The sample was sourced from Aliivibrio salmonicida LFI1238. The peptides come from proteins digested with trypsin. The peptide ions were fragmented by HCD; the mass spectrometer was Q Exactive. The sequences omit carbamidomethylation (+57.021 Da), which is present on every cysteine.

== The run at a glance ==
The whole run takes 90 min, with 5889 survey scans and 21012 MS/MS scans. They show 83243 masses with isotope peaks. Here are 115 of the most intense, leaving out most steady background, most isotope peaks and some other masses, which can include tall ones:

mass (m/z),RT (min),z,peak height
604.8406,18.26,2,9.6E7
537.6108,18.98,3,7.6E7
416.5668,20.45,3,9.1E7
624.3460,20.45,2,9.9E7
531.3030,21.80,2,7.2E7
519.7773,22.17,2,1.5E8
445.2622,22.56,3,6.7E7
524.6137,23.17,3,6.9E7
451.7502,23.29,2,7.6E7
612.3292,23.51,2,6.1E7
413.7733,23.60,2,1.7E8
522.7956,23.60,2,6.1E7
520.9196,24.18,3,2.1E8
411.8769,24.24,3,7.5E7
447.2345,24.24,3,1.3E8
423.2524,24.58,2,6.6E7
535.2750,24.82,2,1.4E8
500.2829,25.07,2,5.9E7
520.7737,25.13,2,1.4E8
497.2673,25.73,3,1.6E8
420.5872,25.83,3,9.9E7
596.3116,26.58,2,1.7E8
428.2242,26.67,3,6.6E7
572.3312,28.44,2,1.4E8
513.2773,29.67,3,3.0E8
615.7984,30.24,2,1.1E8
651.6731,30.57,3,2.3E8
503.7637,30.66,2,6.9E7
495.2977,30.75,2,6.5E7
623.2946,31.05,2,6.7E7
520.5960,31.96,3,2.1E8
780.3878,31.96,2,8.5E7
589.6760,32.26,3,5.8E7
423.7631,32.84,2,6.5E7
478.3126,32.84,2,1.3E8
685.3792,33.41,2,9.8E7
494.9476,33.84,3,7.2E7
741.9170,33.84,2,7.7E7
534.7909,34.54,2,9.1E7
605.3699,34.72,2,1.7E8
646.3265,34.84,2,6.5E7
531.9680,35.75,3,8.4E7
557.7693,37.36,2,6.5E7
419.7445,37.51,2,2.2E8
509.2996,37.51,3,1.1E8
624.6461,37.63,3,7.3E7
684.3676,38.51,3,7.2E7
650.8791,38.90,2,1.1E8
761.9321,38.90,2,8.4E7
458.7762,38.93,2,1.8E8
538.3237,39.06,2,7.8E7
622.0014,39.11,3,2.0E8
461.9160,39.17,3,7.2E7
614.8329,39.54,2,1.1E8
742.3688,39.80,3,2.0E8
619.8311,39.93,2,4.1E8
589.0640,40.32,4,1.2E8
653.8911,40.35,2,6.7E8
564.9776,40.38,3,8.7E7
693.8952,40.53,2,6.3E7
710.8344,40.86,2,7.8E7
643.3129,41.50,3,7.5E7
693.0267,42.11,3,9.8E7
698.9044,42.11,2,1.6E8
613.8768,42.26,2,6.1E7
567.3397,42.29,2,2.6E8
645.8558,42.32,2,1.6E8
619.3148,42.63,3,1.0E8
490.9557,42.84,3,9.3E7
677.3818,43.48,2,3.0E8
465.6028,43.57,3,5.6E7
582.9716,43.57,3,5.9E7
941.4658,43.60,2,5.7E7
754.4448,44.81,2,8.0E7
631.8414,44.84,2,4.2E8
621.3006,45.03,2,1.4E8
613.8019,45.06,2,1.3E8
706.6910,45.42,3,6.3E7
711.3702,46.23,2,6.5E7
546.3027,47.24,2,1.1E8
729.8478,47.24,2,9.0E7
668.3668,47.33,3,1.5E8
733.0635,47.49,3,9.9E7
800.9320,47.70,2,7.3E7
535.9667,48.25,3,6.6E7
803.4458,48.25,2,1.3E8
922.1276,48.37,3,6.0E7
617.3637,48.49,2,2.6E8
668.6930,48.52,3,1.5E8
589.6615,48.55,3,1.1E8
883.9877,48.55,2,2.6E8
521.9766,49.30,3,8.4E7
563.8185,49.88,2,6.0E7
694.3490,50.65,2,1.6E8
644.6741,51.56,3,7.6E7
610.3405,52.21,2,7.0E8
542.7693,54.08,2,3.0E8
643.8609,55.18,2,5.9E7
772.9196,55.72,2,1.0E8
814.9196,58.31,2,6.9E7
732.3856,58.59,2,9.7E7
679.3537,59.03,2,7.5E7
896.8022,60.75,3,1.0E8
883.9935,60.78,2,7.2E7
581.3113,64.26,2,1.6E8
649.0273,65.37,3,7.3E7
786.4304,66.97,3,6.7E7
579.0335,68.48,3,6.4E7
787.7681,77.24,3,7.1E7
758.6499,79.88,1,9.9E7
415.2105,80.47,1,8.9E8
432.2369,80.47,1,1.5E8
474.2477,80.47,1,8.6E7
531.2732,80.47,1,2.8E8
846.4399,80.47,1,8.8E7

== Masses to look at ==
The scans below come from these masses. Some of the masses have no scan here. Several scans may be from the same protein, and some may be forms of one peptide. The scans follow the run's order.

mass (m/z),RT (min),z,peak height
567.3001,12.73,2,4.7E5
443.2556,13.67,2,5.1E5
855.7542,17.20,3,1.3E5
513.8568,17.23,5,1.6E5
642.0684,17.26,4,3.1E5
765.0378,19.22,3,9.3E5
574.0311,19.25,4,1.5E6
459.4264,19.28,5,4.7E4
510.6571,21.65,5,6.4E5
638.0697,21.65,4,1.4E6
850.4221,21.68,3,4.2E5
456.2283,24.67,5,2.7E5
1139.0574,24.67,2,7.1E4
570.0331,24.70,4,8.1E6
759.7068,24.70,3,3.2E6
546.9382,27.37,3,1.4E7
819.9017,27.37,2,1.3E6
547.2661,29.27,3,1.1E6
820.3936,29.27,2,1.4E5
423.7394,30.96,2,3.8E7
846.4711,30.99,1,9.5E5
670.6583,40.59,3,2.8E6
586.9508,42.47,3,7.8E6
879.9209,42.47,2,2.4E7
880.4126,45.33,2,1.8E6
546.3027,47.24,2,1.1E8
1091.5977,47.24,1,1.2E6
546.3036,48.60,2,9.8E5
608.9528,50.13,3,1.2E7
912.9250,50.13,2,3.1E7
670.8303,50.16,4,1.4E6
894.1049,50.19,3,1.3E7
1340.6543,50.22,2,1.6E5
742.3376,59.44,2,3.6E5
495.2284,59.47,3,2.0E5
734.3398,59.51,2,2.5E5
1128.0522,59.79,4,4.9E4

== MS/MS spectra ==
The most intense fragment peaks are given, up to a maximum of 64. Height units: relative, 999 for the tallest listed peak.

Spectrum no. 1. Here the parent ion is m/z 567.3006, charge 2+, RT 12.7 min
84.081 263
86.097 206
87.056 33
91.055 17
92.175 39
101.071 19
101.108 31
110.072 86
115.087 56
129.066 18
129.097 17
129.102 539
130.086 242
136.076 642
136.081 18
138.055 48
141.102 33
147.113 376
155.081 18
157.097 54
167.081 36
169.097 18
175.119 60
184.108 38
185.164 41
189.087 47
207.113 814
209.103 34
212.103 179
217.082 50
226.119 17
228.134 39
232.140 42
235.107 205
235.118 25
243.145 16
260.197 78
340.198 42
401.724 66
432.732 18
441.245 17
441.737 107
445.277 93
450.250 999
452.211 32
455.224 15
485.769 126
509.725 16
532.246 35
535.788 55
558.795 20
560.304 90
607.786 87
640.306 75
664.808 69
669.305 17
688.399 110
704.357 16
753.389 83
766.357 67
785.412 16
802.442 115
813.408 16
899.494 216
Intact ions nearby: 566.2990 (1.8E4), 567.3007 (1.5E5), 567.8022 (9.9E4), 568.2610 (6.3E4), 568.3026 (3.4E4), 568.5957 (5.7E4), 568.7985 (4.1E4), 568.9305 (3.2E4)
Peptide matches: {"YAPNKDNALK": "high"}
Annotation: [(84.08, "immonium K-NH3"), (86.10, "immonium L/I"), (87.06, "immonium N"), (101.11, "immonium K"), (129.10, "y1-H2O"), (130.09, "y1-NH3"), (136.08, "immonium Y"), (141.10, "internal AP-CO"), (147.11, "y1"), (169.10, "internal AP"), (184.11, "internal PN-CO"), (207.11, "a2"), (212.10, "internal PN"), (235.11, "b2"), (243.15, "internal NK"), (260.20, "y2"), (340.20, "internal PNK"), (401.72, "y7++"), (441.25, "y8-H2O++"), (441.74, "y8-NH3++"), (445.28, "y4"), (450.25, "y8++"), (455.22, "internal PNKD"), (485.77, "y9++"), (560.30, "y5"), (640.31, "internal PNKDNA"), (688.40, "y6"), (785.41, "y7-NH3"), (802.44, "y7"), (899.49, "y8")]

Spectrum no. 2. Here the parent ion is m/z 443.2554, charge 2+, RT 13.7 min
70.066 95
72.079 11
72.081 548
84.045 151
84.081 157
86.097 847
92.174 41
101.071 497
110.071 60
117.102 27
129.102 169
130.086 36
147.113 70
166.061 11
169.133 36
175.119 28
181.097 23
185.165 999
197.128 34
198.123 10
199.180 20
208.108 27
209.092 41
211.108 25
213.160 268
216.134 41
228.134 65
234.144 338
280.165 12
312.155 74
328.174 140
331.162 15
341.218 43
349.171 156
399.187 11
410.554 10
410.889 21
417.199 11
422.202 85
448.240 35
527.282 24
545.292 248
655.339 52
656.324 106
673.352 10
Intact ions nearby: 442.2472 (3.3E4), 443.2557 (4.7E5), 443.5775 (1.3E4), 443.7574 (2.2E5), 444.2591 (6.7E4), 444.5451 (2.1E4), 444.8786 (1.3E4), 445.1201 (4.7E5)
Peptide matches: {"LVQPVDSK": "high"}
Annotation: [(70.07, "immonium P"), (72.08, "immonium V"), (84.05, "immonium Q-NH3"), (84.08, "immonium K-NH3"), (86.10, "immonium L/I"), (101.07, "immonium Q"), (129.10, "y1-H2O"), (130.09, "y1-NH3"), (147.11, "y1"), (169.13, "internal PV-CO"), (185.17, "a2"), (197.13, "internal PV"), (213.16, "b2"), (216.13, "y2-H2O"), (228.13, "internal VQ"), (234.14, "y2"), (312.16, "internal PVD"), (328.17, "y6-H2O++"), (331.16, "y3-H2O"), (341.22, "b3"), (349.17, "y3"), (399.19, "internal PVDS"), (448.24, "y4"), (527.28, "y5-H2O"), (545.29, "y5"), (655.34, "y6-H2O"), (656.32, "y6-NH3"), (673.35, "y6")]

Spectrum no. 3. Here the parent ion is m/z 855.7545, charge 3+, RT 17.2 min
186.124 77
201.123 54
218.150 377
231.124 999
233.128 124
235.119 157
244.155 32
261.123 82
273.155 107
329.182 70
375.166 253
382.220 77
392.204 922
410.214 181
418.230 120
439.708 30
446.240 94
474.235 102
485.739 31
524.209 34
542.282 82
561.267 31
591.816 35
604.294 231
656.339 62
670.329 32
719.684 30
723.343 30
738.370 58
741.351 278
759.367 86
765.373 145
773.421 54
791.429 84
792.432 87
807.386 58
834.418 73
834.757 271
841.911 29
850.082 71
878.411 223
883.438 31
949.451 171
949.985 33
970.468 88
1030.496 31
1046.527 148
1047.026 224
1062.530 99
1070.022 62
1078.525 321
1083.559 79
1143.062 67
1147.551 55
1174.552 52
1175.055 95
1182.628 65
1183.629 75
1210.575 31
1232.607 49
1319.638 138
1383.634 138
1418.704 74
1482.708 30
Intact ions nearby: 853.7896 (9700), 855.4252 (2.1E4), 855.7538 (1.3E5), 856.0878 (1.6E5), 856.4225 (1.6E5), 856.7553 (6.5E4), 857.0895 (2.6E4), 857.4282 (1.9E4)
Peptide matches: {"SGKHPYNVSLVSSM[+15.9949]IAHHGEAEAK": "high"}
Annotation: [(186.12, "internal GK"), (201.12, "y2-NH3"), (218.15, "y2"), (233.13, "internal PY-CO"), (235.12, "internal HP"), (261.12, "internal PY"), (273.16, "b3"), (329.18, "y3-H2O"), (375.17, "internal PYN"), (382.22, "a4"), (392.20, "b4-H2O"), (410.21, "b4"), (418.23, "y4"), (439.71, "y8++"), (474.24, "internal PYNV"), (485.74, "b9++"), (542.28, "b10++"), (561.27, "internal PYNVS"), (591.82, "b11++"), (604.29, "y6"), (670.33, "b6"), (723.34, "y7-H2O"), (741.35, "y7"), (834.42, "prec-CH4SO+++"), (841.91, "y16++"), (850.08, "prec-NH3+++"), (878.41, "y8"), (883.44, "b8"), (949.45, "y9"), (970.47, "b9"), (1046.53, "y20-CH4SO++"), (1047.03, "y20-CH4SO++ 13C"), (1062.53, "y10"), (1078.53, "y20++"), (1083.56, "b10"), (1174.55, "b22++"), (1175.06, "b22++ 13C"), (1182.63, "b11"), (1183.63, "b11 13C"), (1232.61, "y12-CH4SO"), (1319.64, "y13-CH4SO"), (1383.63, "y13"), (1418.70, "y14-CH4SO"), (1482.71, "y14")]

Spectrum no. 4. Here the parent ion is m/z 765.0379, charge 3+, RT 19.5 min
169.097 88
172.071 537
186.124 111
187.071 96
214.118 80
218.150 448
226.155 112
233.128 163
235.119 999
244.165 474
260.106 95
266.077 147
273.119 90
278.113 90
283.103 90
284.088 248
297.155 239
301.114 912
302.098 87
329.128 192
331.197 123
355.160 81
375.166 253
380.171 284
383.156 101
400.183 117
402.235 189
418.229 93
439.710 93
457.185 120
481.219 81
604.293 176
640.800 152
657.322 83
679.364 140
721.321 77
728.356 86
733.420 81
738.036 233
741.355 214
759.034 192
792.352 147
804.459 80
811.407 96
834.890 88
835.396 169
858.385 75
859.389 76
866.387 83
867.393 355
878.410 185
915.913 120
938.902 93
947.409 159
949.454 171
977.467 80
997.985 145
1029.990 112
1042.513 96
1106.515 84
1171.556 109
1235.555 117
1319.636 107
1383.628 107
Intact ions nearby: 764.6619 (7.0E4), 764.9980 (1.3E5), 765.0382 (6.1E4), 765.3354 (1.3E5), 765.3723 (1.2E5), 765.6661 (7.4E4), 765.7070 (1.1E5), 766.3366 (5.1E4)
Relative to scan 3, this peptide measures about 272.15 Da lighter. Recurring here: scan 3's y2, y4, y6, y7, y8, y8++, y9 and y13. Moved by the same mass: scan 3's b10 to 811.41 (b7 here).
Peptide matches: {"HPYNVSLVSSM[+15.9949]IAHHGEAEAK": "fairly high"}
Annotation: [(218.15, "y2"), (235.12, "b2"), (375.17, "internal PYN"), (380.17, "b3-H2O"), (418.23, "y4"), (439.71, "y8++"), (604.29, "y6"), (741.36, "y7"), (759.03, "prec-H2O+++"), (811.41, "b7"), (878.41, "y8"), (949.45, "y9"), (1029.99, "y19++"), (1319.64, "y13-CH4SO"), (1383.63, "y13")]

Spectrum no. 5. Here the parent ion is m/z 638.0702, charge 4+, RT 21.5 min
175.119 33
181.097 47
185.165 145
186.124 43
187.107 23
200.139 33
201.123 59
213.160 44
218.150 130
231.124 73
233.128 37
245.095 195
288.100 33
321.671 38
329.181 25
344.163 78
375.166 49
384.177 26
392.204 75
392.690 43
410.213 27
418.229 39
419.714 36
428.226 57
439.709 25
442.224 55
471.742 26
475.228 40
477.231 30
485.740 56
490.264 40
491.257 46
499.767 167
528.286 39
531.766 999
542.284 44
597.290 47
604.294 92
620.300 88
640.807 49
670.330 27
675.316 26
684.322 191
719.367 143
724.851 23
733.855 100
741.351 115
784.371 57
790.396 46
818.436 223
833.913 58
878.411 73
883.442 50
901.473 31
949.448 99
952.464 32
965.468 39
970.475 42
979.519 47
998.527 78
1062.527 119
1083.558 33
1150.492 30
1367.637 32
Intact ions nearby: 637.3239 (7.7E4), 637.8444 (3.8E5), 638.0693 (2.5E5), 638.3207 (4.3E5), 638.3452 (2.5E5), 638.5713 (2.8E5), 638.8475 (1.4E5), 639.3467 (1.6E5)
Relative to scan 3, the neutral mass is about 15.99 Da lighter. Shared peaks include that scan's y2, y4, y6, y7, y8, y8++, y9 and y10. Shifted by that mass, divided by the ion's charge: scan 3's y13 to 1367.64, y16++ to 833.91.
Peptide matches: {"SGKHPYNVSLVSSMIAHHGEAEAK": "high"}
Annotation: [(185.17, "internal LV-CO"), (186.12, "internal GK"), (187.11, "internal VS"), (200.14, "y2-H2O"), (201.12, "y2-NH3"), (213.16, "internal LV"), (218.15, "y2"), (329.18, "y3-H2O"), (375.17, "internal PYN"), (384.18, "b7-NH3++"), (392.20, "b4-H2O"), (392.69, "b7++"), (410.21, "b4"), (418.23, "y4"), (439.71, "y8++"), (442.22, "b8++"), (475.23, "y9++"), (477.23, "b9-NH3++"), (485.74, "b9++"), (531.77, "y10++"), (542.28, "b10++"), (597.29, "y11++"), (604.29, "y6"), (640.81, "y12++"), (670.33, "b6"), (675.32, "y13-H2O++"), (684.32, "y13++"), (724.85, "y14-H2O++"), (733.86, "y14++"), (741.35, "y7"), (784.37, "b7"), (790.40, "y15++"), (833.91, "y16++"), (878.41, "y8"), (883.44, "b8"), (949.45, "y9"), (952.46, "b9-H2O"), (970.48, "b9"), (1062.53, "y10"), (1083.56, "b10"), (1367.64, "y13")]

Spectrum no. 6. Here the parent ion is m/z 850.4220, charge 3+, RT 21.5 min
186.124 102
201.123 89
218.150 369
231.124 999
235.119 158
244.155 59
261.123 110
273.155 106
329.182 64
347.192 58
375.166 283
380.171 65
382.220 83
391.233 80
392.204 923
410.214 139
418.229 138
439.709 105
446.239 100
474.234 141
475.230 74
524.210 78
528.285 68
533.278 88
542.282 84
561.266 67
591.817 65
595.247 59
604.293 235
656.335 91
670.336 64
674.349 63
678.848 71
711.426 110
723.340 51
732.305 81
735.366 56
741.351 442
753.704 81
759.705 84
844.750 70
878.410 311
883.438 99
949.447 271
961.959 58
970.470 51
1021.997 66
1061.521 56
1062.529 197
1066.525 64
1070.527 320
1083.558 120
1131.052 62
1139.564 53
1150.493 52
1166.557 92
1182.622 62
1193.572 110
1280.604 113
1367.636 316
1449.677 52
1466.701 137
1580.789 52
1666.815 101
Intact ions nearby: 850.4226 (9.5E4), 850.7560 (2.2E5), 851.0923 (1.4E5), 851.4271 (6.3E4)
The same neutral mass as scan 5, in a different charge state and at about the same time. The peaks in common include scan 5's y6, y7, y8, y8++, y9, y9++, y10 and y13.
Peptide matches: {"SGKHPYNVSLVSSMIAHHGEAEAK": "high"}
Annotation: [(186.12, "internal GK"), (201.12, "y2-NH3"), (218.15, "y2"), (235.12, "internal HP"), (261.12, "internal PY"), (273.16, "b3"), (329.18, "y3-H2O"), (347.19, "y3"), (375.17, "internal PYN"), (382.22, "a4"), (392.20, "b4-H2O"), (410.21, "b4"), (418.23, "y4"), (439.71, "y8++"), (474.23, "internal PYNV"), (475.23, "y9++"), (533.28, "b10-H2O++"), (542.28, "b10++"), (561.27, "internal PYNVS"), (591.82, "b11++"), (604.29, "y6"), (670.34, "b6"), (674.35, "internal PYNVSL"), (678.85, "b13++"), (723.34, "y7-H2O"), (735.37, "b14-H2O++"), (741.35, "y7"), (759.71, "y21+++"), (844.75, "prec-NH3+++"), (878.41, "y8"), (883.44, "b8"), (949.45, "y9"), (970.47, "b9"), (1022.00, "y19++"), (1061.52, "y20-H2O++"), (1062.53, "y10"), (1066.53, "b20++"), (1070.53, "y20++"), (1083.56, "b10"), (1166.56, "b22++"), (1182.62, "b11"), (1193.57, "y11"), (1280.60, "y12"), (1367.64, "y13"), (1449.68, "y14-NH3"), (1466.70, "y14"), (1666.82, "y16")]

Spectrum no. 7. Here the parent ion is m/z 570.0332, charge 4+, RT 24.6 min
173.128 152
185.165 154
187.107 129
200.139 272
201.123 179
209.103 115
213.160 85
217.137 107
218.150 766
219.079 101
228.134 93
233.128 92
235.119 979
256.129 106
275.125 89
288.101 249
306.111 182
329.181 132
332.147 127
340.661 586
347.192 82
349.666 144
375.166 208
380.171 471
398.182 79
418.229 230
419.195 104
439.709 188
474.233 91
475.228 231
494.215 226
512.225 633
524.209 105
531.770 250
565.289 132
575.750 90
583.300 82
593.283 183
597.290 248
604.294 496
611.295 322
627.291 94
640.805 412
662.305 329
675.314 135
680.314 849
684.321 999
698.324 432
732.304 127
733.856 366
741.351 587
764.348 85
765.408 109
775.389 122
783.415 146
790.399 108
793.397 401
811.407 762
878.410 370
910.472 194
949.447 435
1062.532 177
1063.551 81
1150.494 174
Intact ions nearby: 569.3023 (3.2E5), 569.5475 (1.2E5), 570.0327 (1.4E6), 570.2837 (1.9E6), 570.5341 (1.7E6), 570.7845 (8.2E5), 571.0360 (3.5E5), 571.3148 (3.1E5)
Relative to scan 4, this peptide measures about 15.99 Da lighter. Recurring here: that scan's b7, y2, y4, y6, y7, y8, y8++ and y9.
Peptide matches: {"HPYNVSLVSSMIAHHGEAEAK": "high"}
Annotation: [(185.17, "internal LV-CO"), (187.11, "internal VS"), (200.14, "y2-H2O"), (201.12, "y2-NH3"), (209.10, "internal AH"), (213.16, "internal LV"), (218.15, "y2"), (219.08, "internal SM"), (235.12, "b2"), (275.13, "internal HH"), (288.10, "internal SSM-H2O"), (306.11, "internal SSM"), (329.18, "y3-H2O"), (332.15, "internal HHG"), (340.66, "b6-H2O++"), (347.19, "y3"), (349.67, "b6++"), (375.17, "internal PYN"), (380.17, "b3-H2O"), (398.18, "b3"), (418.23, "y4"), (419.20, "internal SSMI"), (439.71, "y8++"), (474.23, "internal PYNV"), (475.23, "y9++"), (494.22, "b4-H2O"), (512.23, "b4"), (531.77, "y10++"), (583.30, "a5"), (593.28, "b5-H2O"), (597.29, "y11++"), (604.29, "y6"), (611.30, "b5"), (640.81, "y12++"), (675.31, "y13-H2O++"), (680.31, "b6-H2O"), (684.32, "y13++"), (698.32, "b6"), (733.86, "y14++"), (741.35, "y7"), (783.42, "a7"), (790.40, "y15++"), (793.40, "b7-H2O"), (811.41, "b7"), (878.41, "y8"), (910.47, "b8"), (949.45, "y9"), (1062.53, "y10")]

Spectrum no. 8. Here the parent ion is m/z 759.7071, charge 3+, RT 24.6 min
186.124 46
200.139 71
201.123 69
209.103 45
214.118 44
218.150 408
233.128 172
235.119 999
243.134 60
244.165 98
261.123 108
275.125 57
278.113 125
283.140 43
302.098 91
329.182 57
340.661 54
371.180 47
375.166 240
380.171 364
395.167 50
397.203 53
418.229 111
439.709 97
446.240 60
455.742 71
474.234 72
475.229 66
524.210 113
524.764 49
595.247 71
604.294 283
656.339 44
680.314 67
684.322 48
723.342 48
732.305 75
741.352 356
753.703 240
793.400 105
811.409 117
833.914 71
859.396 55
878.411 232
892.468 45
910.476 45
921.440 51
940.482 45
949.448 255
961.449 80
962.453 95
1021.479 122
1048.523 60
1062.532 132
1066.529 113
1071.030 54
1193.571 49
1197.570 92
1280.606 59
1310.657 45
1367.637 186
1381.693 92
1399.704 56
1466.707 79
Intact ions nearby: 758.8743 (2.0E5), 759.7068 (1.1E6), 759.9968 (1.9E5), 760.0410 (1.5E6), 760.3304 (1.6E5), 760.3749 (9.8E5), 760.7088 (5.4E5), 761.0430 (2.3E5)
Same neutral mass as scan 7, in a different charge state and at about the same time. Shared peaks include that scan's y6, y7, y8, y8++, y9, y9++, y10 and y13++.
Peptide matches: {"HPYNVSLVSSMIAHHGEAEAK": "high"}
Annotation: [(186.12, "internal NV-CO"), (200.14, "y2-H2O"), (201.12, "y2-NH3"), (209.10, "internal AH"), (214.12, "internal NV"), (218.15, "y2"), (233.13, "internal PY-CO"), (235.12, "b2"), (261.12, "internal PY"), (275.13, "internal HH"), (278.11, "internal YN"), (329.18, "y3-H2O"), (340.66, "b6-H2O++"), (371.18, "y7++"), (375.17, "internal PYN"), (380.17, "b3-H2O"), (395.17, "internal HGEA"), (397.20, "b7-H2O++"), (418.23, "y4"), (439.71, "y8++"), (455.74, "b8++"), (474.23, "internal PYNV"), (475.23, "y9++"), (604.29, "y6"), (680.31, "b6-H2O"), (684.32, "y13++"), (723.34, "y7-H2O"), (741.35, "y7"), (753.70, "prec-H2O+++"), (793.40, "b7-H2O"), (811.41, "b7"), (833.91, "y16++"), (878.41, "y8"), (892.47, "b8-H2O"), (910.48, "b8"), (921.44, "b17-H2O++"), (949.45, "y9"), (1021.48, "b19-H2O++"), (1062.53, "y10"), (1066.53, "b10-H2O"), (1193.57, "y11"), (1197.57, "b11-H2O"), (1280.61, "y12"), (1310.66, "b12-H2O"), (1367.64, "y13"), (1381.69, "b13-H2O"), (1399.70, "b13"), (1466.71, "y14")]

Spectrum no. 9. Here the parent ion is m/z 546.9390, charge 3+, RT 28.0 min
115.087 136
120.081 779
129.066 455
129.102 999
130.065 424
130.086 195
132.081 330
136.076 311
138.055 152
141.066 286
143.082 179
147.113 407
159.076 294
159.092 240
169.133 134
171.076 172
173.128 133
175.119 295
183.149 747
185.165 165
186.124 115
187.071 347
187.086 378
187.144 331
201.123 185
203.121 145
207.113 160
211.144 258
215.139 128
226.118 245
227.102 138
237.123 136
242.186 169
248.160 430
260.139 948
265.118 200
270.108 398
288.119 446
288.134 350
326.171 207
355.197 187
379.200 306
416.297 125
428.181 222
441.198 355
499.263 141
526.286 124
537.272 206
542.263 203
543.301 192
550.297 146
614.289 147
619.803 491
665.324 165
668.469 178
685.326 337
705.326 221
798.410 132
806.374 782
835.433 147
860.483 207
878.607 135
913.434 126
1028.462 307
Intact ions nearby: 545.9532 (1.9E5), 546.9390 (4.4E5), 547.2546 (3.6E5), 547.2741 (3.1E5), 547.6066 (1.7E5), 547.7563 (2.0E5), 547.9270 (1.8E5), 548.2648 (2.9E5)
Peptide matches: {"ADTLPLDDIADNHTK": "high"}
Annotation: [(129.10, "y1-H2O"), (130.09, "y1-NH3"), (147.11, "y1"), (159.08, "a2"), (187.07, "b2"), (248.16, "y2"), (270.11, "b3-H2O"), (288.12, "b3"), (326.17, "internal PLD"), (441.20, "internal PLDD"), (499.26, "y4"), (614.29, "y5"), (619.80, "y11++"), (685.33, "y6"), (798.41, "y7"), (913.43, "y8"), (1028.46, "y9")]

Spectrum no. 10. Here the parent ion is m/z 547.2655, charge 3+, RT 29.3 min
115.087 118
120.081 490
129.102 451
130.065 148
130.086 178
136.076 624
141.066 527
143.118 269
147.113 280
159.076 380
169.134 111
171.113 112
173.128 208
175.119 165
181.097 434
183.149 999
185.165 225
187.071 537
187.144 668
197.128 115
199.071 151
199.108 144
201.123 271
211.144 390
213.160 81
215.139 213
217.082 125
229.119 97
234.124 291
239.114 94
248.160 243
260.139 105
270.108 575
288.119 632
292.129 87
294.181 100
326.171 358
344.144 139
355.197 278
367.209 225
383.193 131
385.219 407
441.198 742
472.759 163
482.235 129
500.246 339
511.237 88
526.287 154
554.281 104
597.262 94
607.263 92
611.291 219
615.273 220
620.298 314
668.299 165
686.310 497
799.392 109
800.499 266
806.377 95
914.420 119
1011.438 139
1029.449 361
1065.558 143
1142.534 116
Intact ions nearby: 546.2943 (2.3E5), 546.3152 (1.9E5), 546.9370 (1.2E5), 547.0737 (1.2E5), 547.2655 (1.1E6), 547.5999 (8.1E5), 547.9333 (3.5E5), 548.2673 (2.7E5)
Compared with scan 9, this peptide measures about 0.98 Da heavier. Shared peaks include that scan's b2, b3, y1 and y2. Shifted by that mass: that scan's y4 to 500.25, y5 to 615.27, y6 to 686.31, y7 to 799.39, y8 to 914.42.
Peptide matches: {"ADTLPLDDIADN[+0.9840]HTK": "high"}
Annotation: [(129.10, "y1-H2O"), (130.09, "y1-NH3"), (147.11, "y1"), (159.08, "a2"), (187.07, "b2"), (248.16, "y2"), (270.11, "b3-H2O"), (288.12, "b3"), (326.17, "internal PLD"), (344.14, "internal LDD"), (367.21, "y3-H2O"), (383.19, "b4-H2O"), (385.22, "y3"), (441.20, "internal PLDD"), (482.24, "y4-H2O"), (500.25, "y4"), (554.28, "internal PLDDI"), (597.26, "y5-H2O"), (611.29, "y11-H2O++"), (615.27, "y5"), (620.30, "y11++"), (668.30, "y6-H2O"), (686.31, "y6"), (799.39, "y7"), (914.42, "y8"), (1011.44, "y9-H2O"), (1029.45, "y9"), (1142.53, "y10")]

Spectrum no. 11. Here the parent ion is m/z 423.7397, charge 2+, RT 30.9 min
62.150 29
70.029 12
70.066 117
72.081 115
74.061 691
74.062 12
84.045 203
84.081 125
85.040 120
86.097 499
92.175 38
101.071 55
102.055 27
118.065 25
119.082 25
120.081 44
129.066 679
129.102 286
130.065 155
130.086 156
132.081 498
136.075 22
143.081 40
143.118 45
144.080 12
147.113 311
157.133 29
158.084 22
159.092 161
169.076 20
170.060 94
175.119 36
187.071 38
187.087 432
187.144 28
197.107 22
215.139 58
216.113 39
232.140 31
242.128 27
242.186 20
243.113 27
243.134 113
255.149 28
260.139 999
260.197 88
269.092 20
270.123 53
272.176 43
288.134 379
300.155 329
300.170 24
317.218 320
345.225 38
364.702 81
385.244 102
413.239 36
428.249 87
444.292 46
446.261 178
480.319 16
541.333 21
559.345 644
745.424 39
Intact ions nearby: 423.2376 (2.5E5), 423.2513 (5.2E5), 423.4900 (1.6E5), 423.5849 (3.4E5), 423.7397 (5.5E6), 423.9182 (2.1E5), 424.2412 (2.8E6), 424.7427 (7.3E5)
Peptide matches: {"TWLEGLK": "high"}
Annotation: [(74.06, "a1"), (84.05, "immonium E-H2O"), (84.08, "immonium K-NH3"), (86.10, "immonium L/I"), (102.06, "immonium E"), (129.10, "y1-H2O"), (130.09, "y1-NH3"), (147.11, "y1"), (159.09, "immonium W"), (187.07, "internal EG"), (215.14, "internal LE-CO"), (242.19, "y2-H2O"), (243.13, "internal LE"), (260.14, "a2"), (260.20, "y2"), (270.12, "b2-H2O"), (272.18, "internal WL-CO"), (288.13, "b2"), (300.16, "internal LEG"), (300.17, "internal WL"), (317.22, "y3"), (364.70, "y6-NH3++"), (413.24, "internal LEGL"), (428.25, "y4-H2O"), (446.26, "y4"), (541.33, "y5-H2O"), (559.35, "y5"), (745.42, "y6")]

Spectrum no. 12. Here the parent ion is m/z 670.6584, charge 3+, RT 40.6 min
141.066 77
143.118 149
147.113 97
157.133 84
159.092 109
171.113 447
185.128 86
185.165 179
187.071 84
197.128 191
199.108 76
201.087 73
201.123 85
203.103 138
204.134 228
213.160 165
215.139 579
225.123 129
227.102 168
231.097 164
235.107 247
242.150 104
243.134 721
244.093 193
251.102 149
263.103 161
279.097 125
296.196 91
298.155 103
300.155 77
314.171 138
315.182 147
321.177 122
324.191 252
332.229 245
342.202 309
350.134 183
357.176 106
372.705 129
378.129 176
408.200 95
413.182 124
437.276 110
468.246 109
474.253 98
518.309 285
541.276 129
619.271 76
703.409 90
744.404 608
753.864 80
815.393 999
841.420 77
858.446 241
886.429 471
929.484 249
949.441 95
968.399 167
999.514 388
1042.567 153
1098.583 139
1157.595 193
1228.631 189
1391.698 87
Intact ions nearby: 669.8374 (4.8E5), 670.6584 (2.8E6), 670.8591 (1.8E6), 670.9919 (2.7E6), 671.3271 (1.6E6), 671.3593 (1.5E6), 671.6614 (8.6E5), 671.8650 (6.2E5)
Peptide matches: {"LGADFDYADLANPEWKGK": "high"}
Annotation: [(143.12, "a2"), (147.11, "y1"), (159.09, "immonium W"), (171.11, "b2"), (204.13, "y2"), (242.15, "b3"), (244.09, "internal GAD"), (300.16, "internal ADL"), (332.23, "y3"), (350.13, "internal DYA"), (357.18, "b4"), (372.71, "y6++"), (378.13, "internal DFD"), (413.18, "internal PEW"), (518.31, "y4"), (541.28, "internal PEWK"), (619.27, "b6"), (744.40, "y6"), (753.86, "y13++"), (841.42, "y7-NH3"), (858.45, "y7"), (929.48, "y8"), (968.40, "b9"), (1042.57, "y9"), (1157.60, "y10"), (1228.63, "y11"), (1391.70, "y12")]
Probable co-eluting peptide: ELVLAPSYFSSK, 2+, precursor 670.86. Ions: b2 243.13, y3 321.18, b3 342.20, y4 468.25, y7 815.39, y8 886.43, y9 999.51, y10 1098.58

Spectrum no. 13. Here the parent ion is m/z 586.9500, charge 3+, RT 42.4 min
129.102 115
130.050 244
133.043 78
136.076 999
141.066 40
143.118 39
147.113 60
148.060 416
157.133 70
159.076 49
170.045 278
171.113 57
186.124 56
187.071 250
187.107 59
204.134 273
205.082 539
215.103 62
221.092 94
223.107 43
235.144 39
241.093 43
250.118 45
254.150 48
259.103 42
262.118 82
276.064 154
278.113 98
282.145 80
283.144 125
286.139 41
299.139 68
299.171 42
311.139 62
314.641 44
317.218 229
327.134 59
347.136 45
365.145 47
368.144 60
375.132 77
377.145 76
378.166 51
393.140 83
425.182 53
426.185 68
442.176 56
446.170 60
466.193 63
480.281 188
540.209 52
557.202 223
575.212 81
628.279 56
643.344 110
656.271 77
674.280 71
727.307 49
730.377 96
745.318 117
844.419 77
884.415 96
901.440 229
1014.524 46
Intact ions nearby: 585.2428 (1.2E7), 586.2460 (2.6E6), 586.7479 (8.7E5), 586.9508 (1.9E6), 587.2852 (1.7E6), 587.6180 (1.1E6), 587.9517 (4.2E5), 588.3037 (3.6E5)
Peptide matches: {"EGLCDVALGNSYYLGK": "high"}
Annotation: [(129.10, "y1-H2O"), (133.04, "immonium C(cam)"), (136.08, "immonium Y"), (143.12, "internal GL-CO"), (147.11, "y1"), (159.08, "a2"), (171.11, "internal GL"), (186.12, "y2-H2O"), (187.07, "b2"), (187.11, "y2-NH3"), (204.13, "y2"), (215.10, "internal DV"), (241.09, "internal GNS-H2O"), (259.10, "internal GNS"), (276.06, "internal CD"), (282.15, "b3-H2O"), (286.14, "internal DVA"), (299.14, "internal YY-CO"), (317.22, "y3"), (327.13, "internal YY"), (347.14, "internal NSY-H2O"), (365.15, "internal NSY"), (375.13, "internal CDV"), (442.18, "b4-H2O"), (446.17, "internal GLCD"), (480.28, "y4"), (557.20, "b5-H2O"), (575.21, "b5"), (643.34, "y5"), (656.27, "b6-H2O"), (674.28, "b6"), (727.31, "b7-H2O"), (730.38, "y6"), (745.32, "b7"), (844.42, "y7"), (884.42, "y8-NH3"), (901.44, "y8"), (1014.52, "y9")]

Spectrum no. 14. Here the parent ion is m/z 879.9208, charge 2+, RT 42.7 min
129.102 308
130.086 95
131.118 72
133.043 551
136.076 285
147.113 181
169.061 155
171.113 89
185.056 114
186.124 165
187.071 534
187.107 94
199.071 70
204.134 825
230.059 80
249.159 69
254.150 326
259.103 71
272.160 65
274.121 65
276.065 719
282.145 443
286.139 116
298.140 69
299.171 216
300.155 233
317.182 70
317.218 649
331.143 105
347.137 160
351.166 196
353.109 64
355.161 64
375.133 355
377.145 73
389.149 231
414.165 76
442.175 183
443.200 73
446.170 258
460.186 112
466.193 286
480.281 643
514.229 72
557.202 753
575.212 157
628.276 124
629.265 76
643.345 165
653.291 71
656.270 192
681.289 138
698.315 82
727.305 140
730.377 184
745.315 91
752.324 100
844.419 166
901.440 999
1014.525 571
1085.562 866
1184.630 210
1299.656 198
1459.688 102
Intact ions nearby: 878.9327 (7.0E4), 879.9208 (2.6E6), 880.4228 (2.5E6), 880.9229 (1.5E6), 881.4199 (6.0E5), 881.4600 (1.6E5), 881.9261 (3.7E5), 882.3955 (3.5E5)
The same neutral mass as scan 13, in a different charge state and at about the same time. The peaks in common include scan 13's y2, y3, y4, y5, y6, y7, y8 and y9.
Peptide matches: {"EGLCDVALGNSYYLGK": "high"}
Annotation: [(129.10, "y1-H2O"), (130.09, "y1-NH3"), (133.04, "immonium C(cam)"), (136.08, "immonium Y"), (147.11, "y1"), (169.06, "b2-H2O"), (171.11, "internal GL"), (186.12, "y2-H2O"), (187.07, "b2"), (187.11, "y2-NH3"), (204.13, "y2"), (259.10, "internal GNS"), (272.16, "a3"), (274.12, "internal LC"), (276.07, "internal CD"), (282.15, "b3-H2O"), (286.14, "internal DVA"), (300.16, "b3"), (317.22, "y3"), (331.14, "internal GLC"), (375.13, "internal CDV"), (389.15, "internal LCD"), (414.17, "internal SYY"), (442.18, "b4-H2O"), (446.17, "internal GLCD"), (460.19, "b4"), (480.28, "y4"), (557.20, "b5-H2O"), (575.21, "b5"), (643.35, "y5"), (656.27, "b6-H2O"), (727.31, "b7-H2O"), (730.38, "y6"), (745.32, "b7"), (844.42, "y7"), (901.44, "y8"), (1014.53, "y9"), (1085.56, "y10"), (1184.63, "y11"), (1299.66, "y12"), (1459.69, "y13")]

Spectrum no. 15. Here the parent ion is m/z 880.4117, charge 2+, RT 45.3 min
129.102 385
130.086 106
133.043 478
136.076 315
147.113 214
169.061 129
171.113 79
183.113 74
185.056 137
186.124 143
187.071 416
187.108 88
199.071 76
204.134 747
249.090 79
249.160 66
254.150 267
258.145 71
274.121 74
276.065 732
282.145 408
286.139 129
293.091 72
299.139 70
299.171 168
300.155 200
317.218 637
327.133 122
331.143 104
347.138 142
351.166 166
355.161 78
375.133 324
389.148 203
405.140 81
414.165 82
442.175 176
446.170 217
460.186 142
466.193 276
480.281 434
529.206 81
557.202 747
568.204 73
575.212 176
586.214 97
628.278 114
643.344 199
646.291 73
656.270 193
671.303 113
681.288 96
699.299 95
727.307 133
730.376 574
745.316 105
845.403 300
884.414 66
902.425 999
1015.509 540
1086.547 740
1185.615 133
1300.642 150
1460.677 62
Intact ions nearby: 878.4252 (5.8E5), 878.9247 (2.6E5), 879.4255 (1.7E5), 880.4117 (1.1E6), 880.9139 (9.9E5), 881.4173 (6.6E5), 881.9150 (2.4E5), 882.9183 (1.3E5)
Relative to scan 13, the neutral mass is about 0.98 Da heavier. Shared peaks include that scan's b5, b7, y1, y2, y3, y4, y5 and y6. Shifted by that mass: scan 13's y7 to 845.40, y8 to 902.43, y9 to 1015.51.
Peptide matches: {"EGLCDVALGN[+0.9840]SYYLGK": "high"}
Annotation: [(129.10, "y1-H2O"), (130.09, "y1-NH3"), (133.04, "immonium C(cam)"), (136.08, "immonium Y"), (147.11, "y1"), (169.06, "b2-H2O"), (171.11, "internal GL"), (186.12, "y2-H2O"), (187.07, "b2"), (187.11, "y2-NH3"), (204.13, "y2"), (274.12, "internal LC"), (276.07, "internal CD"), (282.15, "b3-H2O"), (286.14, "internal DVA"), (299.14, "internal YY-CO"), (300.16, "b3"), (317.22, "y3"), (327.13, "internal YY"), (331.14, "internal GLC"), (375.13, "internal CDV"), (389.15, "internal LCD"), (414.17, "internal SYY"), (442.18, "b4-H2O"), (446.17, "internal GLCD"), (460.19, "b4"), (480.28, "y4"), (557.20, "b5-H2O"), (575.21, "b5"), (643.34, "y5"), (656.27, "b6-H2O"), (727.31, "b7-H2O"), (730.38, "y6"), (745.32, "b7"), (845.40, "y7"), (884.41, "y8-H2O"), (902.43, "y8"), (1015.51, "y9"), (1086.55, "y10"), (1185.62, "y11"), (1300.64, "y12"), (1460.68, "y13")]

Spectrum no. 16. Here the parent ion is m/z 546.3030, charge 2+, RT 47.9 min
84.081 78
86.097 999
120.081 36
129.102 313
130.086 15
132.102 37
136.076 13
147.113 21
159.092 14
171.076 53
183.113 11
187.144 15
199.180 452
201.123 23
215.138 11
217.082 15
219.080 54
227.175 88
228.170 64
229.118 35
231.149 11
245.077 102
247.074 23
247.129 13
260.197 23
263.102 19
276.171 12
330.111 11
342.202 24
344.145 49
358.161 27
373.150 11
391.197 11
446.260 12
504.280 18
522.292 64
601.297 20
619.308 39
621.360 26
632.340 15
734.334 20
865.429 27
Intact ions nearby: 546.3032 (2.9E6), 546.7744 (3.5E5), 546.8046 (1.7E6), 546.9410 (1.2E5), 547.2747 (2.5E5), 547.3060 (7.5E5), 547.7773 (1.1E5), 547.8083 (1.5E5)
Peptide matches: {"LLDEVKFDL": "high"}
Annotation: [(84.08, "immonium K-NH3"), (86.10, "immonium L/I"), (120.08, "immonium F"), (132.10, "y1"), (199.18, "a2"), (217.08, "internal DE-CO"), (227.18, "b2"), (228.17, "internal VK"), (229.12, "y2-H2O"), (245.08, "internal DE"), (247.13, "y2"), (263.10, "internal FD"), (276.17, "internal KF"), (342.20, "b3"), (344.15, "internal DEV"), (358.16, "internal LDE"), (391.20, "internal KFD"), (504.28, "y4-H2O"), (522.29, "y4"), (621.36, "y5"), (865.43, "y7")]

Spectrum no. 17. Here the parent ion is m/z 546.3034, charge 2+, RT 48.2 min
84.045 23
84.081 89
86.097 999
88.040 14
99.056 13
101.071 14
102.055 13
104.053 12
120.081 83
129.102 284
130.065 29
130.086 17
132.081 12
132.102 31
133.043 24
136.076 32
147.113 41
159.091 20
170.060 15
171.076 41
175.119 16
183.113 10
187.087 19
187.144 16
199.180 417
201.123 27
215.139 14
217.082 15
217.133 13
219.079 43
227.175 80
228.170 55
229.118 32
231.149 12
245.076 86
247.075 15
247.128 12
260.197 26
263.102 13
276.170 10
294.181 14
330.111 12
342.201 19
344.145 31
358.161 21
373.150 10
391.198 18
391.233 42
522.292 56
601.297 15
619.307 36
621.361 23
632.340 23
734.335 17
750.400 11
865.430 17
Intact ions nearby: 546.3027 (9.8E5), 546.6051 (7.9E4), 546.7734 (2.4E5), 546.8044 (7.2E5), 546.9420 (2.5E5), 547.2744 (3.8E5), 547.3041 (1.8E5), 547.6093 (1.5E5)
The same precursor as scan 16 and at about the same time. Recurring here: scan 16's b2, b3, y1, y2, y4, y5 and y7.
Peptide matches: {"LLDEVKFDL": "high"}
Annotation: [(84.05, "immonium E-H2O"), (84.08, "immonium K-NH3"), (86.10, "immonium L/I"), (88.04, "immonium D"), (102.06, "immonium E"), (120.08, "immonium F"), (132.10, "y1"), (199.18, "a2"), (217.08, "internal DE-CO"), (227.18, "b2"), (228.17, "internal VK"), (229.12, "y2-H2O"), (245.08, "internal DE"), (247.13, "y2"), (263.10, "internal FD"), (276.17, "internal KF"), (342.20, "b3"), (344.15, "internal DEV"), (358.16, "internal LDE"), (391.20, "internal KFD"), (522.29, "y4"), (621.36, "y5"), (750.40, "y6"), (865.43, "y7")]

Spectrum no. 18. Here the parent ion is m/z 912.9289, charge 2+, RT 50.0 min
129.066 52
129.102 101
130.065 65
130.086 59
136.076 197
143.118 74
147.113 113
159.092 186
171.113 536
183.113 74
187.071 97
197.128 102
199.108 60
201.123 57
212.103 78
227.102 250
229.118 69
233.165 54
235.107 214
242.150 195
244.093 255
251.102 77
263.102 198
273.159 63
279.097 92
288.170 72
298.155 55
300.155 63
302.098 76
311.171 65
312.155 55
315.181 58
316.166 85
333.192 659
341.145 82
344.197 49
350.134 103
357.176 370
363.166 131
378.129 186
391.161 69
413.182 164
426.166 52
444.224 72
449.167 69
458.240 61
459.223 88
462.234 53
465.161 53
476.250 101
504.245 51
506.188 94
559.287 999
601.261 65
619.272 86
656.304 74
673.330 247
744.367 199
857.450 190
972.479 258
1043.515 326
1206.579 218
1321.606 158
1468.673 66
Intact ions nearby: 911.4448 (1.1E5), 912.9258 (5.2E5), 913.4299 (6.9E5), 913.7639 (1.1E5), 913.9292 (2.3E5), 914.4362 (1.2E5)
Against scan 12, this peptide measures about 185.11 Da lighter. Recurring here: scan 12's b2, b3, b4, b6 and y1. Moved by the same mass: that scan's y4 to 333.19 (y2 here), y6 to 559.29 (y4 here), y7 to 673.33 (y5 here), y8 to 744.37 (y6 here), y9 to 857.45 (y7 here).
Peptide matches: {"LGADFDYADLANPEWK": "high"}
Annotation: [(129.07, "internal GA"), (129.10, "y1-H2O"), (130.09, "y1-NH3"), (136.08, "immonium Y"), (143.12, "a2"), (147.11, "y1"), (159.09, "immonium W"), (171.11, "b2"), (187.07, "internal AD"), (199.11, "internal PE-CO"), (201.12, "internal DL-CO"), (212.10, "internal NP"), (227.10, "internal PE"), (229.12, "internal DL"), (235.11, "internal YA"), (242.15, "b3"), (244.09, "internal GAD"), (251.10, "internal DY-CO"), (263.10, "internal DF"), (279.10, "internal DY"), (300.16, "internal ADL"), (315.18, "y2-H2O"), (316.17, "y2-NH3"), (333.19, "y2"), (341.15, "internal NPE"), (350.13, "internal DYA"), (357.18, "b4"), (378.13, "internal DFD"), (391.16, "internal GADF"), (413.18, "internal PEW"), (426.17, "internal FDY"), (444.22, "y3-H2O"), (449.17, "internal ADFD"), (462.23, "y3"), (465.16, "internal DYAD"), (476.25, "a5"), (504.25, "b5"), (559.29, "y4"), (601.26, "b6-H2O"), (619.27, "b6"), (656.30, "y5-NH3"), (673.33, "y5"), (744.37, "y6"), (857.45, "y7"), (972.48, "y8"), (1043.52, "y9"), (1206.58, "y10"), (1321.61, "y11"), (1468.67, "y12")]

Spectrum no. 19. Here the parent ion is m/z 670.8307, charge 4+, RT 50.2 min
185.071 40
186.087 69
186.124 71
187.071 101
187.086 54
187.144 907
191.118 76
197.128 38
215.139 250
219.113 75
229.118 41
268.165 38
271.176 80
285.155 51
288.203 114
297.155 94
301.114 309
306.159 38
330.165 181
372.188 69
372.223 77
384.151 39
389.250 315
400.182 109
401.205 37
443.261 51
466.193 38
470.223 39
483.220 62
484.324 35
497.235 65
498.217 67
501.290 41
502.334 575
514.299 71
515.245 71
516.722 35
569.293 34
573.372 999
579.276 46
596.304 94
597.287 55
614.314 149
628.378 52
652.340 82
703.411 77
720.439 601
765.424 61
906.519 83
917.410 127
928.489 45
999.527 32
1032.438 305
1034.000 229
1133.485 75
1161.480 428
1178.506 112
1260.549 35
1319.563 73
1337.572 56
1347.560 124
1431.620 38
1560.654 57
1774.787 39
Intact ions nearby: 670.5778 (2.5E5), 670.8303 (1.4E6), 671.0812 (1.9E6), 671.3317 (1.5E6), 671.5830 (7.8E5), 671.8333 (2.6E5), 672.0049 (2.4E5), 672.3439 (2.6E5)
Peptide matches: {"TIDANVPAQYRDADDEWFALTLR": "high"}
Annotation: [(186.09, "internal AN"), (186.12, "y3-H2O++"), (187.07, "internal DA"), (187.14, "a2"), (191.12, "internal FA-CO"), (197.13, "b2-H2O"), (215.14, "b2"), (219.11, "internal FA"), (229.12, "internal ID"), (268.17, "internal VPA"), (271.18, "y2-NH3"), (285.16, "internal ANV"), (288.20, "y2"), (297.16, "internal PAQ"), (301.11, "internal DAN"), (330.17, "b3"), (372.22, "y3-NH3"), (389.25, "y3"), (400.18, "internal DANV"), (401.21, "b4"), (484.32, "y4-H2O"), (497.24, "b5-H2O"), (498.22, "b5-NH3"), (502.33, "y4"), (515.25, "b5"), (573.37, "y5"), (596.30, "b6-H2O"), (597.29, "b6-NH3"), (614.31, "b6"), (703.41, "y6-NH3"), (720.44, "y6"), (906.52, "y7"), (1034.00, "y17++"), (1774.79, "b16")]

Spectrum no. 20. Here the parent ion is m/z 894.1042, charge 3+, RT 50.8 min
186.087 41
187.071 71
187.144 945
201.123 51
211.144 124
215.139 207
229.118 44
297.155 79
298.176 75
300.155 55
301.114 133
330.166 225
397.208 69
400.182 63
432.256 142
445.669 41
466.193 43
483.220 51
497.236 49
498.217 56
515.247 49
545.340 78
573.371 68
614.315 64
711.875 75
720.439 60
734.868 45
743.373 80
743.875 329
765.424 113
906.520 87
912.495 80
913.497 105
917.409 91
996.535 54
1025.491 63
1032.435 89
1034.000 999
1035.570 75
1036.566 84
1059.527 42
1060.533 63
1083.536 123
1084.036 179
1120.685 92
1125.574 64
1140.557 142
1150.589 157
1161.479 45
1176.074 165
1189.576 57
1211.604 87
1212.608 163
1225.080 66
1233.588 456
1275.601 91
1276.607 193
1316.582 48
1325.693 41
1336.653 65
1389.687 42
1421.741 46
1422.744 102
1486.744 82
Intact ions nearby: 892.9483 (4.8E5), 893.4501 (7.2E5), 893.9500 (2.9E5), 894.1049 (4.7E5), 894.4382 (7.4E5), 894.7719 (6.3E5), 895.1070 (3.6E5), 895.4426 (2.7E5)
The same neutral mass as scan 19, at another charge. Recurring here: that scan's b2, b3, b5, b6, y5, y6, y7 and y17++.
Peptide matches: {"TIDANVPAQYRDADDEWFALTLR": "high"}
Annotation: [(186.09, "internal AN"), (187.14, "a2"), (201.12, "internal ID-CO"), (215.14, "b2"), (229.12, "internal ID"), (297.16, "internal PAQ"), (301.11, "internal DAN"), (330.17, "b3"), (400.18, "internal DANV"), (497.24, "b5-H2O"), (498.22, "b5-NH3"), (515.25, "b5"), (573.37, "y5"), (614.32, "b6"), (720.44, "y6"), (906.52, "y7"), (1025.49, "y17-NH3++"), (1034.00, "y17++"), (1035.57, "y8"), (1036.57, "y8 13C"), (1083.54, "y18++"), (1084.04, "y18++ 13C"), (1140.56, "y19++"), (1150.59, "y9"), (1176.07, "y20++"), (1212.61, "b11-NH3"), (1225.08, "y21-NH3++"), (1233.59, "y21++"), (1336.65, "y11")]
Probable co-eluting peptide: ADIPLSEM[+15.9949]FGYIGSLR, 2+, precursor 892.95. Ions: b2 187.07, b3 300.16, b4 397.21, y4 432.26, y5 545.34, y7 765.42, y8 912.50, y9 1059.53, y11 1275.60

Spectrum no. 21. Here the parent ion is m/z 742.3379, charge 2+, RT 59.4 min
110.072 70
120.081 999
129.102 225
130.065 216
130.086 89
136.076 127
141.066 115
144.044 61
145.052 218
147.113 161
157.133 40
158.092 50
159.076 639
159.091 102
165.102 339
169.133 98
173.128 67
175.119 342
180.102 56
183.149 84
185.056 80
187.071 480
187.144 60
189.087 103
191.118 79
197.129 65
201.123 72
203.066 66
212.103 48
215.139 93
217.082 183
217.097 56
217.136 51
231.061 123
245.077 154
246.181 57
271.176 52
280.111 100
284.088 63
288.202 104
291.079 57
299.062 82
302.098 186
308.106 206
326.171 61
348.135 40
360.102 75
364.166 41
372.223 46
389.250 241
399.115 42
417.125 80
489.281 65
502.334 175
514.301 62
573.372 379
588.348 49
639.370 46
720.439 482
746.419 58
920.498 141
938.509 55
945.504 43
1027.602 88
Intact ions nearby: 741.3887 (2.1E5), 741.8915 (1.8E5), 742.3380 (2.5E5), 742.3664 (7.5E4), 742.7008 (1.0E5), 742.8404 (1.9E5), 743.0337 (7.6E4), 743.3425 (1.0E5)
Against scan 19, the neutral mass is about 1196.63 Da lighter. The peaks in common include scan 19's y2, y3, y4, y5 and y6.
Peptide matches: {"DADDEW[+31.9898]FALTLR": "fairly high"}
Annotation: [(120.08, "immonium F"), (158.09, "y1-NH3"), (159.08, "a2"), (159.09, "immonium W"), (175.12, "y1"), (187.07, "b2"), (187.14, "internal LT-CO"), (197.13, "internal LT-H2O"), (203.07, "internal DD-CO"), (215.14, "internal LT"), (217.08, "internal DE-CO"), (231.06, "internal DD"), (245.08, "internal DE"), (271.18, "y2-NH3"), (284.09, "b3-H2O"), (288.20, "y2"), (302.10, "b3"), (360.10, "internal DDE"), (372.22, "y3-NH3"), (389.25, "y3"), (399.12, "b4-H2O"), (417.13, "b4"), (502.33, "y4"), (573.37, "y5"), (720.44, "y6"), (920.50, "y7-H2O"), (938.51, "y7")]

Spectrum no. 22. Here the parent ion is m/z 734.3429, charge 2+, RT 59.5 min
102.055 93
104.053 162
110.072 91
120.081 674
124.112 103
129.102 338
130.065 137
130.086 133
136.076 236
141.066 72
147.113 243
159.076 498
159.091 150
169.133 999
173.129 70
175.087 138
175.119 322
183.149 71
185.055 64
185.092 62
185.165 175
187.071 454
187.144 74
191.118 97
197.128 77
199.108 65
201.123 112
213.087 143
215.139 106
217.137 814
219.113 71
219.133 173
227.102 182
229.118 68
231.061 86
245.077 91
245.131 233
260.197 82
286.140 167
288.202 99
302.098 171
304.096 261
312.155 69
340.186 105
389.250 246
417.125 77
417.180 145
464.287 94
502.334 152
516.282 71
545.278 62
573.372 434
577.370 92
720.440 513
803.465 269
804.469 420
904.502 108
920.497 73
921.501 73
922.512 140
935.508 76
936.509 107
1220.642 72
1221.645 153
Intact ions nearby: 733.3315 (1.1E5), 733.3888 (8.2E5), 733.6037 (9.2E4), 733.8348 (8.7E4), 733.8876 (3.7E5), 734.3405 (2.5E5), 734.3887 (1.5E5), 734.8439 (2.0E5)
Against scan 21, this peptide measures about 15.99 Da lighter. Recurring here: scan 21's b3, b4, y1, y2, y3, y4, y5 and y6. Shifted by that mass: scan 21's y7 to 922.51.
Peptide matches: {"DADDEW[+15.9949]FALTLR": "fairly high"}
Annotation: [(102.06, "immonium E"), (120.08, "immonium F"), (159.08, "a2"), (159.09, "immonium W"), (175.12, "y1"), (187.07, "b2"), (288.20, "y2"), (302.10, "b3"), (389.25, "y3"), (417.13, "b4"), (502.33, "y4"), (573.37, "y5"), (720.44, "y6"), (904.50, "y7-H2O"), (922.51, "y7")]

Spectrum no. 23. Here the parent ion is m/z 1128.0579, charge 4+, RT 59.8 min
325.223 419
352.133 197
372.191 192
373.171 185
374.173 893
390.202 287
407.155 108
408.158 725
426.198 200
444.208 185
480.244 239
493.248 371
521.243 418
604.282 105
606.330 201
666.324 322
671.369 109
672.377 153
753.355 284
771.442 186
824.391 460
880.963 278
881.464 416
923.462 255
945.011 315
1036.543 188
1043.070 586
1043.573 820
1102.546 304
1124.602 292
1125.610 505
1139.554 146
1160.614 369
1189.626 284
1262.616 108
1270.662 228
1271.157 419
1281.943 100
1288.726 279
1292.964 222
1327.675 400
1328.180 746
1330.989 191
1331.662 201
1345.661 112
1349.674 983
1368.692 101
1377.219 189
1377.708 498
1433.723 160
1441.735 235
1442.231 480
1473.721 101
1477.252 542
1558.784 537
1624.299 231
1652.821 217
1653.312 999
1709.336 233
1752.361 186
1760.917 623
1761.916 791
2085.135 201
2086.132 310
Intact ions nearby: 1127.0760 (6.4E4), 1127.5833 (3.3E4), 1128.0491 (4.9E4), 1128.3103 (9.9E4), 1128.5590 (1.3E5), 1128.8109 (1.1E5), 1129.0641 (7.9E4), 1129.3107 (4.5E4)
Peptide matches: {"LMEFLTGDVAQGMYAEVNYEYPVKPSVKPSELVASWGEFK": "high"}
Annotation: [(325.22, "internal PVK"), (352.13, "internal GMY"), (372.19, "internal EFL-H2O"), (373.17, "internal TGDV"), (374.17, "b3"), (390.20, "internal EFL"), (407.16, "internal NYE"), (408.16, "internal MEF"), (480.24, "y4"), (493.25, "a4"), (521.24, "b4"), (666.32, "y5"), (753.36, "y6"), (824.39, "y7"), (880.96, "y16++"), (881.46, "y16++ 13C"), (923.46, "y8"), (945.01, "y17++"), (1036.54, "y9"), (1043.07, "y19++"), (1043.57, "y19++ 13C"), (1124.60, "y20++"), (1262.62, "b12"), (1270.66, "y22++"), (1271.16, "y22++ 13C"), (1327.68, "y23++"), (1328.18, "y23++ 13C"), (1331.66, "y12-H2O"), (1349.67, "y12"), (1368.69, "y24-NH3++"), (1377.22, "y24++"), (1441.74, "y25++"), (1442.23, "y25++ 13C"), (1477.25, "y26++"), (1558.78, "y27++"), (1624.30, "y28++"), (1652.82, "y29++"), (1752.36, "y31++"), (1760.92, "y16"), (1761.92, "y16 13C"), (2085.14, "y19"), (2086.13, "y19 13C")]

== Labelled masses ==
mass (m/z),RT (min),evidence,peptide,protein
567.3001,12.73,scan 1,YAPNKDNALK,fbpA
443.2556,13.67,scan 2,LVQPVDSK,fbpA
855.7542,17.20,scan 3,SGKHPYNVSLVSSM[+15.9949]IAHHGEAEAK,fbpA
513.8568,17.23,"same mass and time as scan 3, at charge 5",SGKHPYNVSLVSSM[+15.9949]IAHHGEAEAK,fbpA
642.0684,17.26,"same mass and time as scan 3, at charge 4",SGKHPYNVSLVSSM[+15.9949]IAHHGEAEAK,fbpA
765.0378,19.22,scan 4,HPYNVSLVSSM[+15.9949]IAHHGEAEAK,fbpA
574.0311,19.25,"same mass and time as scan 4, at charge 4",HPYNVSLVSSM[+15.9949]IAHHGEAEAK,fbpA
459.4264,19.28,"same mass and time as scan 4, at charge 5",HPYNVSLVSSM[+15.9949]IAHHGEAEAK,fbpA
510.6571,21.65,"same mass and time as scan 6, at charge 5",SGKHPYNVSLVSSMIAHHGEAEAK,fbpA
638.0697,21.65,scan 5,SGKHPYNVSLVSSMIAHHGEAEAK,fbpA
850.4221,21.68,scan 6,SGKHPYNVSLVSSMIAHHGEAEAK,fbpA
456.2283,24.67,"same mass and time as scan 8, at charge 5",HPYNVSLVSSMIAHHGEAEAK,fbpA
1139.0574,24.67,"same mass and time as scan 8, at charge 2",HPYNVSLVSSMIAHHGEAEAK,fbpA
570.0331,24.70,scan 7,HPYNVSLVSSMIAHHGEAEAK,fbpA
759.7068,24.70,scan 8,HPYNVSLVSSMIAHHGEAEAK,fbpA
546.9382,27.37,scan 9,ADTLPLDDIADNHTK,fbpA
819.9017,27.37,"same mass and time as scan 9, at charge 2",ADTLPLDDIADNHTK,fbpA
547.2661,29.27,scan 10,ADTLPLDDIADN[+0.9840]HTK,fbpA
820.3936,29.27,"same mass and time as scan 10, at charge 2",ADTLPLDDIADN[+0.9840]HTK,fbpA
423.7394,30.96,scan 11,TWLEGLK,fbpA
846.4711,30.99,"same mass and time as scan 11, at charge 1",TWLEGLK,fbpA
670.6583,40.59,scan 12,LGADFDYADLANPEWKGK,fbpA
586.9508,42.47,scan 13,EGLCDVALGNSYYLGK,fbpA
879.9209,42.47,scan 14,EGLCDVALGNSYYLGK,fbpA
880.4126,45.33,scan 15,EGLCDVALGN[+0.9840]SYYLGK,fbpA
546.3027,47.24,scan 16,LLDEVKFDL,fbpA
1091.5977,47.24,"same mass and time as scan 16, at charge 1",LLDEVKFDL,fbpA
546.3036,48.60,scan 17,LLDEVKFDL,fbpA
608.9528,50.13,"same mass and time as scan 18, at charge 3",LGADFDYADLANPEWK,fbpA
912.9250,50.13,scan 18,LGADFDYADLANPEWK,fbpA
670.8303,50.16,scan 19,TIDANVPAQYRDADDEWFALTLR,fbpA
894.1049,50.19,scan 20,TIDANVPAQYRDADDEWFALTLR,fbpA
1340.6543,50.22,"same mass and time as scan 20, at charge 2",TIDANVPAQYRDADDEWFALTLR,fbpA
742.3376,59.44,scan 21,DADDEW[+31.9898]FALTLR,fbpA
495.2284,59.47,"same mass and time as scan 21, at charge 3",DADDEW[+31.9898]FALTLR,fbpA
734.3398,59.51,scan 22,DADDEW[+15.9949]FALTLR,fbpA
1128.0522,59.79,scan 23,LMEFLTGDVAQGMYAEVNYEYPVKPSVKPSELVASWGEFK,fbpA

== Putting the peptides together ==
- Scans 1, 2, 3, 4, 5, 6, 7, 8, 9, 10, 11, 12, 13, 14, 15, 16, 17, 18, 19, 20, 21, 22 and 23: 13 peptides of Iron(III) ABC transporter, periplasmic iron-compound-binding protein (fbpA, B6EL20). These scans cover residues 92-122, 136-153, 158-188, 208-223, 261-325 and 329-337 of its 337 residues.